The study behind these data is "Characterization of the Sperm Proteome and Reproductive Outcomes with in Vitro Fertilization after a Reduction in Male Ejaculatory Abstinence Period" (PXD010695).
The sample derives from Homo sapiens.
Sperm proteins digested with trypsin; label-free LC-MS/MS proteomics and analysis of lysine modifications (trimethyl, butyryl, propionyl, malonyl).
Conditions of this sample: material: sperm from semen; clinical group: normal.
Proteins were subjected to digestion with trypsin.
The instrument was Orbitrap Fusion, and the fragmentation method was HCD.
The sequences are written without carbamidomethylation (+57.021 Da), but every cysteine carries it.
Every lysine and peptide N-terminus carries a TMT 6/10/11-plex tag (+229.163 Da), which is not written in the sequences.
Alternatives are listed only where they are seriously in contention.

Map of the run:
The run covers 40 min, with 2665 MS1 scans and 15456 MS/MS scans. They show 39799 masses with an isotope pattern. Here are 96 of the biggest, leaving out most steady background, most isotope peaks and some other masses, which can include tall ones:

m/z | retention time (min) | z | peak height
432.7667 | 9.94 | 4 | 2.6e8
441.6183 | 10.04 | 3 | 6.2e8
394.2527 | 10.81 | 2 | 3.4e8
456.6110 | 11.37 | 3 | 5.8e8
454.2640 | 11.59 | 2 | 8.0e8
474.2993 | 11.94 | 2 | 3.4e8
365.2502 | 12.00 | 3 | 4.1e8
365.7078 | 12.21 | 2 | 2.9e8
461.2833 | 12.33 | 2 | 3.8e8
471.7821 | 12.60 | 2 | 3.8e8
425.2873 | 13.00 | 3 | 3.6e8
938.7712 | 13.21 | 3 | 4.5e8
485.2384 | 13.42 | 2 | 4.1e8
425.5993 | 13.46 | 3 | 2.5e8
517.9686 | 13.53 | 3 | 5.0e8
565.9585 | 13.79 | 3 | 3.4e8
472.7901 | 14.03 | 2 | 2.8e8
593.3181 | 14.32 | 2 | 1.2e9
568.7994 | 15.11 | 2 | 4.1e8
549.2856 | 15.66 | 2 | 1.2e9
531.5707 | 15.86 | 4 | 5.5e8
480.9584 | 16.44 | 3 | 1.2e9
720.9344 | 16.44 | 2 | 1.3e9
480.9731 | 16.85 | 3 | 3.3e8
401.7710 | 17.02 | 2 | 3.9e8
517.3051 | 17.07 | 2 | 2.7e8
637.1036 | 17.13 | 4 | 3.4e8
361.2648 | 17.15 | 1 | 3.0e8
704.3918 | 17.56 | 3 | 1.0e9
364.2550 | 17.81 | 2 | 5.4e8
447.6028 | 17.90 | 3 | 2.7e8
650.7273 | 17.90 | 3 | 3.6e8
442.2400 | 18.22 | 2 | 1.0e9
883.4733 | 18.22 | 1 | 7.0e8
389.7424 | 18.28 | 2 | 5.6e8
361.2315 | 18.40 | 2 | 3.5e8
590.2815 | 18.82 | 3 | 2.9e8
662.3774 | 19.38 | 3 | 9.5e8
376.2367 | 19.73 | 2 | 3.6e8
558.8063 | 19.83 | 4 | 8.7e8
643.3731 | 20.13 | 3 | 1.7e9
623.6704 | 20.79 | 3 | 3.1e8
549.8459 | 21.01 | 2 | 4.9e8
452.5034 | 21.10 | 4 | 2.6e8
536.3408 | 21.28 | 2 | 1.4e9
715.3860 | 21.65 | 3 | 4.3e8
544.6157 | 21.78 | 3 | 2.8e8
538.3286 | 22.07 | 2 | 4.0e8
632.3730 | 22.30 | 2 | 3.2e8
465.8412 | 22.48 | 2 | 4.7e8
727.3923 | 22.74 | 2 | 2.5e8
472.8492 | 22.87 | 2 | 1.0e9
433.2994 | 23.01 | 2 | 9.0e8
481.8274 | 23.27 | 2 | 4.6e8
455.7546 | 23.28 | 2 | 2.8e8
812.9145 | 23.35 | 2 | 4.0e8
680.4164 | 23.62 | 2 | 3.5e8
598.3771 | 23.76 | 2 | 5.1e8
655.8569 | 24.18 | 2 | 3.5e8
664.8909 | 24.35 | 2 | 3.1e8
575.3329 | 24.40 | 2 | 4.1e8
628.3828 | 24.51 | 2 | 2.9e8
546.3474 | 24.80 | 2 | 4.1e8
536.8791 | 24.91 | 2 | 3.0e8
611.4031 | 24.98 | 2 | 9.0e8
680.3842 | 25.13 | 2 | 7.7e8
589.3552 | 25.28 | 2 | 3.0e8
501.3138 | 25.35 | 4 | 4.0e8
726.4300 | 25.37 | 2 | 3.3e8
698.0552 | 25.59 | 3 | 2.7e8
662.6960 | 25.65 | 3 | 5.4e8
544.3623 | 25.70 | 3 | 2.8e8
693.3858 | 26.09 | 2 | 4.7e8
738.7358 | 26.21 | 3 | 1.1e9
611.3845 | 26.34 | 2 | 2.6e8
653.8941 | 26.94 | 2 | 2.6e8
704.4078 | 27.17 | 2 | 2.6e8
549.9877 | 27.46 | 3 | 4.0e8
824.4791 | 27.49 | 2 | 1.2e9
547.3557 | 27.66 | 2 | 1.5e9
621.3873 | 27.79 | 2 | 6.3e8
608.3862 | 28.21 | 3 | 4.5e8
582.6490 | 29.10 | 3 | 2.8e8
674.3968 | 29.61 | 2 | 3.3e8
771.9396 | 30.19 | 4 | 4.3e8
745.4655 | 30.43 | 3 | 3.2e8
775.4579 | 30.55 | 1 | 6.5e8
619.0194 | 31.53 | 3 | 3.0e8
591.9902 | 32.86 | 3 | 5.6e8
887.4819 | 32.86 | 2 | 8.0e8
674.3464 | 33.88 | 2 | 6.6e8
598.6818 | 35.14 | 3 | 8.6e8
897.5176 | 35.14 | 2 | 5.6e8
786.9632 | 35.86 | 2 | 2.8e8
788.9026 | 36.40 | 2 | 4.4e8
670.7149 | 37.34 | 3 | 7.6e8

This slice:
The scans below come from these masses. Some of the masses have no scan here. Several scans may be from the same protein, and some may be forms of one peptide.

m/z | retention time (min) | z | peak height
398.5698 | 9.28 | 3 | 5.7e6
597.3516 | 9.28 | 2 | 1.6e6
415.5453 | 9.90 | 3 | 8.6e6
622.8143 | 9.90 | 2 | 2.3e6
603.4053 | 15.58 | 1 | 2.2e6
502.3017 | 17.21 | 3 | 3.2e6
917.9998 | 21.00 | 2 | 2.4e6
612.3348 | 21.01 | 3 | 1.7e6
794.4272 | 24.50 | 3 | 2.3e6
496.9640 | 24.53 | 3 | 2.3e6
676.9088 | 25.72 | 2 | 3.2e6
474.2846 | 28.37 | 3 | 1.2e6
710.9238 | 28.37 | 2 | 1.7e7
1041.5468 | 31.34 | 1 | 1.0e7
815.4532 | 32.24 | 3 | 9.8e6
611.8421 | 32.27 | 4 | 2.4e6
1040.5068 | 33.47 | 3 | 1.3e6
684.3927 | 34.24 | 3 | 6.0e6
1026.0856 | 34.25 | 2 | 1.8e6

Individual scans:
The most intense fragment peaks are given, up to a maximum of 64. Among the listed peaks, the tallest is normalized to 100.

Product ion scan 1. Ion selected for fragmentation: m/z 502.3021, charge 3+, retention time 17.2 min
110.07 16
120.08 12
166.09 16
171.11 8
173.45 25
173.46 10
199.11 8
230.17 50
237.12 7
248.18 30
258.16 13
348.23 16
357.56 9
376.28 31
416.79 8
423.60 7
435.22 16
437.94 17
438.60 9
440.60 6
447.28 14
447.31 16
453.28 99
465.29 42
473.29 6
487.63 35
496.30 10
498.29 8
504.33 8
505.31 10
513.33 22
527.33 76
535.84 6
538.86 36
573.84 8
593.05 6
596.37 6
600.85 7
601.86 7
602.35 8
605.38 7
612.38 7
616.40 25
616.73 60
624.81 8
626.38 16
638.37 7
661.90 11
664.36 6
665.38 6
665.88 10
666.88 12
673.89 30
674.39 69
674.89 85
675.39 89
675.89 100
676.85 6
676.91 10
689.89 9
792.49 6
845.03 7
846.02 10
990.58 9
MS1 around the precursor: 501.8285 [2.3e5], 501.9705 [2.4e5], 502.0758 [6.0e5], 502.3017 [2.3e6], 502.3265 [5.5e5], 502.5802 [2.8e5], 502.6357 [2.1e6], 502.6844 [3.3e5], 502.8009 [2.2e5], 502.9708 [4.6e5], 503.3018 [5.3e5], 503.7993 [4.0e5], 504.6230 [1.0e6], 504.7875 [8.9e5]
Leading candidate: ERPTKPTAF
Confidence: very strong, 99%
Other possibilities: none
Protein: Parkin coregulated gene protein (PACRG, Q96M98)
Assigned peaks:
- 120.08: F immonium
- 166.09: y1
- 230.17: tag ion
- 237.12: y2
- 258.16: b2 2+
- 435.22: y4
- 496.30: precursor-H2O 3+
- 498.29: b2-NH3
- 527.33: b5-NH3 2+
- 535.84: b5 2+
- 573.84: y8 2+
- 626.38: b7-NH3 2+
- 661.90: b8-NH3 2+
- 792.49: y5
- 990.58: y7

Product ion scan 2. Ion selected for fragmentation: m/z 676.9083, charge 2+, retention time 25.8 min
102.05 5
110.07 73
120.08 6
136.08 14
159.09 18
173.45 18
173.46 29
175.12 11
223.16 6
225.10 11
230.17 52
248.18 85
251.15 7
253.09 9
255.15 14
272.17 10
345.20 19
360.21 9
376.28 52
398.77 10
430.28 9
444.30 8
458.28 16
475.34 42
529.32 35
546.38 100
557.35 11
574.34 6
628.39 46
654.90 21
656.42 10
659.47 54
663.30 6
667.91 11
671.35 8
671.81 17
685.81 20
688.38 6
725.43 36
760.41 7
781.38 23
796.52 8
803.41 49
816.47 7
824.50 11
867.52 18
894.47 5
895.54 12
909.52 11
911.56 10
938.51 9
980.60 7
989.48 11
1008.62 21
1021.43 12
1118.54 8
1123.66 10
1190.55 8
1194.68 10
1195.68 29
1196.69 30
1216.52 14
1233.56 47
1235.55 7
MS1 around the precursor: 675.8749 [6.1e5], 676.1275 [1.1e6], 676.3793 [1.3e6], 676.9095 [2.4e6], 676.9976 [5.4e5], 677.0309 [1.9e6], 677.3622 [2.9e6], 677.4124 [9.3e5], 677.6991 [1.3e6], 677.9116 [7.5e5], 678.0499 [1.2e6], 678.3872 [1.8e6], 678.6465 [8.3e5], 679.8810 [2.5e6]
Leading candidate: DLAVPAALTPR
Confidence: very strong, 99%
Other possibilities: none
Protein: Nuclear pore membrane glycoprotein 210 (NUP210, Q8TEM1)
Assigned peaks:
- 175.12: y1
- 230.17: tag ion
- 255.15: y2-NH3
- 272.17: y2
- 345.20: b1
- 430.28: a2
- 458.28: b2
- 529.32: b3
- 628.39: b4
- 667.91: precursor-H2O 2+
- 725.43: b5
- 824.50: y8
- 867.52: b7
- 895.54: y9
- 980.60: b8
- 1008.62: y10

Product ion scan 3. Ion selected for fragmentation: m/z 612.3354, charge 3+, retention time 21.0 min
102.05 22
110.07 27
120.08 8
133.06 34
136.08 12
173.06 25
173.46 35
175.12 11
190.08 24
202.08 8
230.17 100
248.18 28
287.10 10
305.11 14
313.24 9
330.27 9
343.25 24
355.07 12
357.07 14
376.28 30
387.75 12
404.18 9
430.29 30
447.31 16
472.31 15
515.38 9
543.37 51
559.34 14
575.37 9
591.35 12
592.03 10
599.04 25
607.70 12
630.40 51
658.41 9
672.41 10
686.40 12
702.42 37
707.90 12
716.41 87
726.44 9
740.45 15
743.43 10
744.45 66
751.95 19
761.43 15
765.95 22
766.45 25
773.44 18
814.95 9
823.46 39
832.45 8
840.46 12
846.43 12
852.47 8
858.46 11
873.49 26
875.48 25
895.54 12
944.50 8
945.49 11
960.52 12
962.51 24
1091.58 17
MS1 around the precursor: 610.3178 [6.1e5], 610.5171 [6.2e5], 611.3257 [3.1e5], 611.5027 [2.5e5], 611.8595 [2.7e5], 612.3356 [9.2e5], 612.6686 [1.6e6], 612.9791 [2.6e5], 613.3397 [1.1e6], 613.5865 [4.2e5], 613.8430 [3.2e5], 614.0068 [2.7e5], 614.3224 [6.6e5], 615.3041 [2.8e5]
Leading candidate: ISLSNESNKVN(+0.98)GN
Confidence: very strong, 99%
Other possibilities: none
Protein: Glycogen phosphorylase, liver form (PYGL, P06737)
Assigned peaks:
- 102.05: E immonium
- 133.06: y1
- 173.06: y2-NH3
- 190.08: y2
- 202.08: internal SN
- 230.17: tag ion
- 287.10: y3-H2O
- 305.11: y3
- 343.25: b1
- 404.18: y4
- 430.29: b2
- 472.31: internal NK
- 515.38: a3
- 543.37: b3
- 559.34: internal SNK
- 630.40: b4
- 658.41: internal SNKV
- 686.40: internal NKVN(+0.98)
- 707.90: b9-NH3 2+
- 716.41: b9 2+
- 726.44: b5-H2O
- 744.45: b5
- 761.43: y5
- 765.95: b10 2+
- 766.45: b10 2+ 13C
- 814.95: b11-NH3 2+
- 823.46: b11 2+
- 858.46: y6-NH3
- 873.49: b6
- 875.48: y6
- 944.50: y7-H2O
- 945.49: y7-NH3
- 960.52: b7
- 962.51: y7

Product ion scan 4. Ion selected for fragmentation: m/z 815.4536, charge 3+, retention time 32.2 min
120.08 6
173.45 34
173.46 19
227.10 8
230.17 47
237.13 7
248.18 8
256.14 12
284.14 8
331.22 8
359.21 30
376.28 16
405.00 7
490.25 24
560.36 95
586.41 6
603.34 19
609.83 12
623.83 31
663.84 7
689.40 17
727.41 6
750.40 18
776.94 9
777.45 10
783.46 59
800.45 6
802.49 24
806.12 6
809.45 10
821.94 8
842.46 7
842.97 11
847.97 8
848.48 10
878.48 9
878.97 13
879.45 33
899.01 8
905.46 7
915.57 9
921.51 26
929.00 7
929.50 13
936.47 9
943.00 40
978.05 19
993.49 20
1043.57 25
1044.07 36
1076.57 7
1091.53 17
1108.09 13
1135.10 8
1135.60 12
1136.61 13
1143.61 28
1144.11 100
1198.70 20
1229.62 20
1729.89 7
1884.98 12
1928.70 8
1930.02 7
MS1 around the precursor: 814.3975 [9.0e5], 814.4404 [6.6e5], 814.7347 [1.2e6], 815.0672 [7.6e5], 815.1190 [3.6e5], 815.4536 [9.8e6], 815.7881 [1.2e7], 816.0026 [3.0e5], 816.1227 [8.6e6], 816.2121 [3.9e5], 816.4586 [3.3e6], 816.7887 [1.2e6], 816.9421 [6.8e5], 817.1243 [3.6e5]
Leading candidate: EMLFEGGPRPWILEPSK
Confidence: very strong, 99%
Other possibilities: none
Protein: Nuclear pore membrane glycoprotein 210 (NUP210, Q8TEM1)
Assigned peaks:
- 120.08: F immonium
- 227.10: internal EP
- 230.17: tag ion
- 256.14: internal PW-CO
- 284.14: internal PW
- 331.22: a1
- 359.21: b1
- 376.28: y1
- 490.25: b2
- 560.36: y3
- 603.34: b3
- 623.83: b9 2+
- 663.84: b10-NH3 2+
- 689.40: y4
- 750.40: b4
- 783.46: y12 2+
- 802.49: y5
- 809.45: precursor-H2O 3+
- 821.94: b12 2+
- 847.97: y13 2+
- 848.48: y13 2+ 13C
- 878.48: b13 2+
- 878.97: b13 2+ 13C
- 879.45: b5
- 915.57: y6
- 921.51: y14 2+
- 936.47: b6
- 943.00: b14 2+
- 978.05: y15 2+
- 993.49: b7
- 1043.57: y16 2+
- 1044.07: y16 2+ 13C
- 1198.70: y8
- 1229.62: b9-NH3
- 1884.98: b14

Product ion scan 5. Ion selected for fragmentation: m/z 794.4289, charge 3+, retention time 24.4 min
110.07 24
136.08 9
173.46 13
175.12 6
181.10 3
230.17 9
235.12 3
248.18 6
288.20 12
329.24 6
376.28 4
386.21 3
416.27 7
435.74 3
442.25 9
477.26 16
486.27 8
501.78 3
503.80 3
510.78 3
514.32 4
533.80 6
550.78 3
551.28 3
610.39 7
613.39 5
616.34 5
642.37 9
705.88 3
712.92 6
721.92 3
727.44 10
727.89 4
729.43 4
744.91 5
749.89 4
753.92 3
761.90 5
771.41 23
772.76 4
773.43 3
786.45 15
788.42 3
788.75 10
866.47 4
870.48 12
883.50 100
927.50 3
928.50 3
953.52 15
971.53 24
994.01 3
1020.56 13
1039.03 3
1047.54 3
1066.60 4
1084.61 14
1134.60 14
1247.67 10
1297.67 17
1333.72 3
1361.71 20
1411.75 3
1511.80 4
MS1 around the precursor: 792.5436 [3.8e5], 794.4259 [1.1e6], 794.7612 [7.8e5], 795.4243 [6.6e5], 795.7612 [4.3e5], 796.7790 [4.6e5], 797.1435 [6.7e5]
Leading candidate: VSPEEVTIYNHPGIQAELR
Confidence: very strong, 99%
Other possibilities: none
Protein: Nuclear pore membrane glycoprotein 210 (NUP210, Q8TEM1)
Assigned peaks:
- 110.07: H immonium
- 136.08: Y immonium
- 175.12: y1
- 230.17: tag ion
- 235.12: internal HP
- 288.20: y2
- 329.24: b1
- 416.27: b2
- 442.25: y8 2+
- 501.78: y9-H2O 2+
- 510.78: y9 2+
- 616.34: y5
- 642.37: b4
- 705.88: y12 2+
- 729.43: y6
- 749.89: b11 2+
- 771.41: b5
- 786.45: y7
- 788.42: precursor-H2O 3+
- 788.75: precursor-NH3 3+
- 866.47: y8-NH3
- 870.48: b6
- 883.50: y8
- 953.52: b7-H2O
- 971.53: b7
- 1020.56: y9
- 1039.03: b17-NH3 2+
- 1047.54: b17 2+
- 1066.60: b8-H2O
- 1084.61: b8
- 1134.60: y10
- 1247.67: b9
- 1297.67: y11
- 1333.72: a10
- 1361.71: b10
- 1511.80: y13

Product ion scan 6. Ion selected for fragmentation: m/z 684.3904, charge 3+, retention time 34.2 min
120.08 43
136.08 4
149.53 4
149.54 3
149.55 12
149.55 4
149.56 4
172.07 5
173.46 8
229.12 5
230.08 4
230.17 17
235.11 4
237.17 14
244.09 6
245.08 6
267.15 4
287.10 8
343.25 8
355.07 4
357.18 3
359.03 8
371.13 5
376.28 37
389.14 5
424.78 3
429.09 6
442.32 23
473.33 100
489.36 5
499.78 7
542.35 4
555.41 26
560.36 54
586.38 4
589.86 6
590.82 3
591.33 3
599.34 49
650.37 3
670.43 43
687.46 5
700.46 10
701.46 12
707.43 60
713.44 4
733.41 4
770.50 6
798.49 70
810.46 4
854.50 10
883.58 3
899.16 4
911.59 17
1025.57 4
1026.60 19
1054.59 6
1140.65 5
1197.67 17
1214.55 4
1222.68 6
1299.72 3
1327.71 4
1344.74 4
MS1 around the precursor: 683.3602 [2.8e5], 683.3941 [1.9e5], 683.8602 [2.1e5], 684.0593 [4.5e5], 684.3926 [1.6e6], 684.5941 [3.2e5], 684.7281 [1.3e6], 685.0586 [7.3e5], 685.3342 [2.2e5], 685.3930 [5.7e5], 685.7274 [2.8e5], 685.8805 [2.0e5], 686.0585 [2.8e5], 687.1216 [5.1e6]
Leading candidate: LVIDQIDNGFFSPK
Confidence: very strong, 99%
Other possibilities: none
Protein: Glycogen phosphorylase, liver form (PYGL, P06737)
Assigned peaks:
- 120.08: F immonium
- 172.07: internal NG
- 229.12: internal ID
- 230.08: internal DN
- 230.17: tag ion
- 235.11: internal FS
- 237.17: y2 2+
- 244.09: internal DQ
- 287.10: internal DNG
- 343.25: b1
- 357.18: internal IDQ
- 376.28: y1
- 442.32: b2
- 473.33: y2
- 542.35: y3-H2O
- 555.41: b3
- 560.36: y3
- 670.43: b4
- 707.43: y4
- 770.50: a5
- 798.49: b5
- 854.50: y5
- 1025.57: y7
- 1026.60: b7
- 1140.65: b8
- 1197.67: b9
- 1327.71: b10-NH3
- 1344.74: b10

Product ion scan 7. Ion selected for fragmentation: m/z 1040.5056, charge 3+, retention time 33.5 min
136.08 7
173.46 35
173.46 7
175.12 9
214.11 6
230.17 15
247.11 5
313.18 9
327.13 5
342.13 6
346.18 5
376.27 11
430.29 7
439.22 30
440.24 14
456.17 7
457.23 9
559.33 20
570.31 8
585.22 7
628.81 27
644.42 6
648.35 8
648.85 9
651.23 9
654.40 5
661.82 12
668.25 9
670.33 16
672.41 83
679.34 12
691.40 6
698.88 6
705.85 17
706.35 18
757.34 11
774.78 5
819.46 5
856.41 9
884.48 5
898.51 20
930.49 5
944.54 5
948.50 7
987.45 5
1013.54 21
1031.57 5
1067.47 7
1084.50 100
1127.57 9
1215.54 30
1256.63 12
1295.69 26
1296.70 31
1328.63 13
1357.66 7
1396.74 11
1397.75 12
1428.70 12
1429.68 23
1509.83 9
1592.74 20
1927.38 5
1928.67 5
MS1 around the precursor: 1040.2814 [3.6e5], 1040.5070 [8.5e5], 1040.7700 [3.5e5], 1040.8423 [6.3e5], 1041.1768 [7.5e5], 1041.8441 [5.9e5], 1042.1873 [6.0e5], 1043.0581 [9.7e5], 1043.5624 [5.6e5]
Leading candidate: TVELPEDNETAVYTLMPMVMADQHR
Confidence: very strong, 99%
Other possibilities: none
Protein: E3 ubiquitin-protein ligase HACE1 (HACE1, Q8IYU2)
Assigned peaks:
- 136.08: Y immonium
- 175.12: y1
- 230.17: tag ion
- 342.13: internal PED
- 430.29: b2
- 440.24: y3
- 456.17: internal PEDN
- 559.33: b3
- 585.22: internal PEDNE
- 644.42: a4
- 654.40: b4-H2O
- 672.41: b4
- 757.34: y6
- 856.41: y7
- 898.51: b6
- 987.45: y8
- 1013.54: b7
- 1067.47: y9-NH3
- 1084.50: y9
- 1127.57: b8
- 1215.54: y10
- 1256.63: b9
- 1328.63: y11
- 1357.66: b10
- 1428.70: b11
- 1429.68: y12
- 1592.74: y13

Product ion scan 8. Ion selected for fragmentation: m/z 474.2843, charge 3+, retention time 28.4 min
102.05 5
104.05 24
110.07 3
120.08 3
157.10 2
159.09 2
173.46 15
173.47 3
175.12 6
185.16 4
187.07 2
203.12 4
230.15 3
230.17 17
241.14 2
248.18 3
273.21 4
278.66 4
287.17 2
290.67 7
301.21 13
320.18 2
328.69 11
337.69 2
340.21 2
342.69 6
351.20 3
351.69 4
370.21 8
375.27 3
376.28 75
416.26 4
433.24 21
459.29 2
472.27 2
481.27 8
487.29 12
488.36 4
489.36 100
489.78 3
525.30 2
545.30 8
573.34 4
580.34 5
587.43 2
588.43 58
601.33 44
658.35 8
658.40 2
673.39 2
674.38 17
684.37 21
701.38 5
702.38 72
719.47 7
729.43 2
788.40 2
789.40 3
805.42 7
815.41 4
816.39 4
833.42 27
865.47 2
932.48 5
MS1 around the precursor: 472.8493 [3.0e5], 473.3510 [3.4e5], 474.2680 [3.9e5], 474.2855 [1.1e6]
Leading candidate: AWNTMVLK
Confidence: very strong, 99%
Other possibilities: none
Protein: Glycogen phosphorylase, liver form (PYGL, P06737)
Assigned peaks:
- 104.05: M immonium
- 159.09: W immonium
- 230.17: tag ion
- 273.21: a1
- 301.21: b1
- 376.28: y1
- 459.29: a2
- 487.29: b2
- 489.36: y2
- 573.34: a3
- 588.43: y3
- 601.33: b3
- 674.38: a4
- 684.37: b4-H2O
- 702.38: b4
- 719.47: y4
- 805.42: a5
- 815.41: b5-H2O
- 816.39: b5-NH3
- 833.42: b5
- 932.48: b6

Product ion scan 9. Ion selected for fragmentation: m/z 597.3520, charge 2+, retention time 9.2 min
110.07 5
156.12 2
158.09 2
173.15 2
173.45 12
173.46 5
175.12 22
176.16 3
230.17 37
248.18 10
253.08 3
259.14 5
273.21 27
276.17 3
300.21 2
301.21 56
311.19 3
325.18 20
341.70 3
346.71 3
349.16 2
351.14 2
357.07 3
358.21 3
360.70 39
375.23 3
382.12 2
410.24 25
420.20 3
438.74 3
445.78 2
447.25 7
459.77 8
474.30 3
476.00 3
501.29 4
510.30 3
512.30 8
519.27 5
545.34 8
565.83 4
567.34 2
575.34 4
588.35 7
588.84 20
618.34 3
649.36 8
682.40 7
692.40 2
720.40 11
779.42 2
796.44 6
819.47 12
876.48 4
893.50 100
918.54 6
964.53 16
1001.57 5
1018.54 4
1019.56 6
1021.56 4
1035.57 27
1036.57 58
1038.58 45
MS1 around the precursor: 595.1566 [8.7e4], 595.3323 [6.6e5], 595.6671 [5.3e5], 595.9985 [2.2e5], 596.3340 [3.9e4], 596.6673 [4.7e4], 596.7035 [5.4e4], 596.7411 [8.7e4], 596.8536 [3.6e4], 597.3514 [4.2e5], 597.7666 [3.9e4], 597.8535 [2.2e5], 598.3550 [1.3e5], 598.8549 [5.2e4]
Leading candidate: APNHAVVTR
Confidence: very strong, 99%
Other possibilities: none
Protein: Serotransferrin (TF, P02787)
Assigned peaks:
- 110.07: H immonium
- 158.09: y1-NH3
- 175.12: y1
- 230.17: tag ion
- 259.14: y2-NH3
- 273.21: a1
- 276.17: y2
- 301.21: b1
- 325.18: b4 2+
- 341.70: y6 2+
- 349.16: internal PNH
- 358.21: y3-NH3
- 360.70: b5 2+
- 375.23: y3
- 410.24: b6 2+
- 420.20: internal PNHA
- 438.74: y8-NH3 2+
- 447.25: y8 2+
- 459.77: b7 2+
- 474.30: y4
- 501.29: b8-H2O 2+
- 510.30: b8 2+
- 512.30: b3
- 519.27: internal PNHAV
- 545.34: y5
- 588.35: precursor-H2O 2+
- 588.84: precursor-NH3 2+
- 618.34: internal PNHAVV
- 649.36: b4
- 682.40: y6
- 692.40: a5
- 720.40: b5
- 779.42: y7-NH3
- 796.44: y7
- 819.47: b6
- 876.48: y8-NH3
- 893.50: y8
- 918.54: b7
- 1001.57: b8-H2O

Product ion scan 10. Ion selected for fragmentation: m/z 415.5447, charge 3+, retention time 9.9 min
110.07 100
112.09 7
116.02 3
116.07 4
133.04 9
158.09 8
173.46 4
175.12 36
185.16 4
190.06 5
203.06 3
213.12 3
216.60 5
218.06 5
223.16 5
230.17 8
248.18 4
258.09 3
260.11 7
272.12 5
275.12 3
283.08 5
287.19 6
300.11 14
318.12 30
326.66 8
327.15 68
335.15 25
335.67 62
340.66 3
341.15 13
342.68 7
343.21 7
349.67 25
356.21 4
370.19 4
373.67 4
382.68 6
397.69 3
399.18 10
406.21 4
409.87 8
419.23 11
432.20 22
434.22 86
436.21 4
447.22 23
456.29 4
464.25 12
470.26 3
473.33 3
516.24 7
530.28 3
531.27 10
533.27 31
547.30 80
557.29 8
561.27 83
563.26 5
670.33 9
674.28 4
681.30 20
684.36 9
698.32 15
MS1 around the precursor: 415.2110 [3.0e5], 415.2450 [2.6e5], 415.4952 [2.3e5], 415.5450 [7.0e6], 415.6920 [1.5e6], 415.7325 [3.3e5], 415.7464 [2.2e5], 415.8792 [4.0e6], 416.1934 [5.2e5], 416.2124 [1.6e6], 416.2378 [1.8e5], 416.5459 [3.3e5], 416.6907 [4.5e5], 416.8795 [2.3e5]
Leading candidate: GCNHLVCR
Confidence: very strong, 99%
Other possibilities: none
Protein: Synaptotagmin-like protein 4 (SYTL4, Q96C24)
Assigned peaks:
- 110.07: H immonium
- 112.09: R-NH3 immonium
- 133.04: C(cam) immonium
- 158.09: y1-NH3
- 175.12: y1
- 230.17: tag ion
- 260.11: internal VC
- 287.19: b1
- 318.12: y2-NH3
- 335.15: y2
- 340.66: b4-H2O 2+
- 341.15: b4-NH3 2+
- 342.68: y5 2+
- 349.67: b4 2+
- 397.69: b5-NH3 2+
- 406.21: b5 2+
- 409.87: precursor-NH3 3+
- 419.23: a2
- 434.22: y3
- 447.22: b2
- 530.28: y4-NH3
- 533.27: a3
- 547.30: y4
- 561.27: b3
- 670.33: a4
- 681.30: b4-NH3
- 684.36: y5
- 698.32: b4

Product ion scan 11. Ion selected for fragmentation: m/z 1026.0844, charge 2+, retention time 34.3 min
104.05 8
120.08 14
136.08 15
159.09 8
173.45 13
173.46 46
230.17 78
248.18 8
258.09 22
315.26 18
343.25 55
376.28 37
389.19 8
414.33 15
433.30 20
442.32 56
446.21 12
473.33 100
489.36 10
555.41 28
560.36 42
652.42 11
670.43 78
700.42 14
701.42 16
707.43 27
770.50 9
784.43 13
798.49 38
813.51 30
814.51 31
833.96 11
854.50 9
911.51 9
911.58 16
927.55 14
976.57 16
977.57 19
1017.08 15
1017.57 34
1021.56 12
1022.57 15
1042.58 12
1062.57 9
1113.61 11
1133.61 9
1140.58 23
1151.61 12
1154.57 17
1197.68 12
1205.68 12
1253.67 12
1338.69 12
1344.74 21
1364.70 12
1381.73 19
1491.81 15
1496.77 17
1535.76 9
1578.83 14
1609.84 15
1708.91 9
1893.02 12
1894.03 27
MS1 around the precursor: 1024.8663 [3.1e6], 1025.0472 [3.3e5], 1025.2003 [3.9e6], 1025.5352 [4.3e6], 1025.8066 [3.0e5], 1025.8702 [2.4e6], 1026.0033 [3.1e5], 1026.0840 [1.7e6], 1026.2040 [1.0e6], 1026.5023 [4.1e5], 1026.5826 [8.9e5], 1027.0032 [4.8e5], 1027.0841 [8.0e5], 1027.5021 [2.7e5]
Same neutral mass as scan 6, in a different charge state and at about the same time. The peaks in common include scan 6's b5, b9, b10, y1, y2, y3, y4 and y5.
Leading candidate: LVIDQIDNGFFSPK
Confidence: very strong, 99%
Other possibilities: none
Protein: Glycogen phosphorylase, liver form (PYGL, P06737)
Assigned peaks:
- 120.08: F immonium
- 230.17: tag ion
- 315.26: a1
- 343.25: b1
- 376.28: y1
- 414.33: a2
- 442.32: b2
- 473.33: y2
- 555.41: b3
- 560.36: y3
- 652.42: b4-H2O
- 670.43: b4
- 707.43: y4
- 770.50: a5
- 798.49: b5
- 854.50: y5
- 911.51: y6
- 911.58: b6
- 1017.08: precursor-H2O 2+
- 1017.57: precursor-NH3 2+
- 1140.58: y8
- 1197.68: b9
- 1253.67: y9
- 1344.74: b10
- 1364.70: y10-NH3
- 1381.73: y10
- 1491.81: b11
- 1496.77: y11
- 1578.83: b12
- 1609.84: y12
- 1708.91: y13
Apparently also in the isolation window: TQLGAIYIDASCLTWEGQQFQGK, 3+, precursor 1024.87. Ions: y2 433.30, b5 700.42, b6 813.51, b7 976.57, y7 1021.56

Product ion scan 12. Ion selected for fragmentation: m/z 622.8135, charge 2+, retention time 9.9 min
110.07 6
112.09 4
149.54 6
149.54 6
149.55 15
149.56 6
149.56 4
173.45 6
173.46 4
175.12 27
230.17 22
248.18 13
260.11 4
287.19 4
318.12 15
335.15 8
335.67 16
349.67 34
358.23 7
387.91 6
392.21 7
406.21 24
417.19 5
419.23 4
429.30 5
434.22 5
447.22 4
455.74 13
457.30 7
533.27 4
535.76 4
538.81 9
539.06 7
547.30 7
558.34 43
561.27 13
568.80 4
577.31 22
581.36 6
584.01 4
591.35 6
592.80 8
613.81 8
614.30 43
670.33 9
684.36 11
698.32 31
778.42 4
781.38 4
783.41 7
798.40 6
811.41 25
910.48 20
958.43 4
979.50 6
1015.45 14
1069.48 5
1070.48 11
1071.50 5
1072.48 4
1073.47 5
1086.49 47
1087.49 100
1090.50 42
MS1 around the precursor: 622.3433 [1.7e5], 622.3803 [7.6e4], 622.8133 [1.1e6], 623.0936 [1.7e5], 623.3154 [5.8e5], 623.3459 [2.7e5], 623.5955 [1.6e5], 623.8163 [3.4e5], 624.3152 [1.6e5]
The same neutral mass as scan 10, at another charge and at about the same time. The peaks in common include scan 10's b4, b4 2+, b5 2+, y1, y2, y3, y4 and y5.
Leading candidate: GCNHLVCR
Confidence: very strong, 99%
Other possibilities: none
Protein: Synaptotagmin-like protein 4 (SYTL4, Q96C24)
Assigned peaks:
- 110.07: H immonium
- 112.09: R-NH3 immonium
- 175.12: y1
- 230.17: tag ion
- 287.19: b1
- 318.12: y2-NH3
- 335.15: y2
- 349.67: b4 2+
- 406.21: b5 2+
- 417.19: y3-NH3
- 419.23: a2
- 434.22: y3
- 447.22: b2
- 455.74: b6 2+
- 533.27: a3
- 535.76: b7 2+
- 547.30: y4
- 561.27: b3
- 613.81: precursor-H2O 2+
- 614.30: precursor-NH3 2+
- 670.33: a4
- 684.36: y5
- 698.32: b4
- 781.38: y6-NH3
- 783.41: a5
- 798.40: y6
- 811.41: b5
- 910.48: b6
- 958.43: y7

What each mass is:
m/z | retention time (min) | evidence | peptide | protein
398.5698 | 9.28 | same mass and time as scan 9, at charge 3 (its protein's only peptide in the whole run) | APNHAVVTR | TF (rests on one peptide)
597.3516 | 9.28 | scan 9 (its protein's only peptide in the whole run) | APNHAVVTR | TF (rests on one peptide)
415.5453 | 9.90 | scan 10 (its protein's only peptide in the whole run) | GCNHLVCR | SYTL4 (rests on one peptide)
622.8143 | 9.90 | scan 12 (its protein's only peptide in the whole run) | GCNHLVCR | SYTL4 (rests on one peptide)
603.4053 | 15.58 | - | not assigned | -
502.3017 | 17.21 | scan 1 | ERPTKPTAF | PACRG
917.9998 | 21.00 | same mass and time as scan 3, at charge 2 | ISLSNESNKVN(+0.98)GN | PYGL
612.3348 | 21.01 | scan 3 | ISLSNESNKVN(+0.98)GN | PYGL
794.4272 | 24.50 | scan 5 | VSPEEVTIYNHPGIQAELR | NUP210
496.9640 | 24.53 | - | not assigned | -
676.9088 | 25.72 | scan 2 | DLAVPAALTPR | NUP210
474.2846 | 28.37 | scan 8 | AWNTMVLK | PYGL
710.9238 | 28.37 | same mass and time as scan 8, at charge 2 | AWNTMVLK | PYGL
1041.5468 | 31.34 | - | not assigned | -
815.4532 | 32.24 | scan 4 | EMLFEGGPRPWILEPSK | NUP210
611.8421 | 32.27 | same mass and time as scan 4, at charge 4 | EMLFEGGPRPWILEPSK | NUP210
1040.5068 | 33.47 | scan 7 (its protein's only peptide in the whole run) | TVELPEDNETAVYTLMPMVMADQHR | HACE1 (rests on one peptide)
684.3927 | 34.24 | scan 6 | LVIDQIDNGFFSPK | PYGL
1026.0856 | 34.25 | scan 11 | LVIDQIDNGFFSPK | PYGL

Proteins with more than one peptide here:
- Scans 2, 4 and 5: 3 peptides of Nuclear pore membrane glycoprotein 210 (NUP210, Q8TEM1). These scans cover residues 661-677, 897-915 and 1836-1846 of its 1887 residues.
- Scans 3, 6, 8 and 11: 3 peptides of Glycogen phosphorylase, liver form (PYGL, P06737). These scans cover residues 741-754, 797-804 and 835-847 of its 847 residues.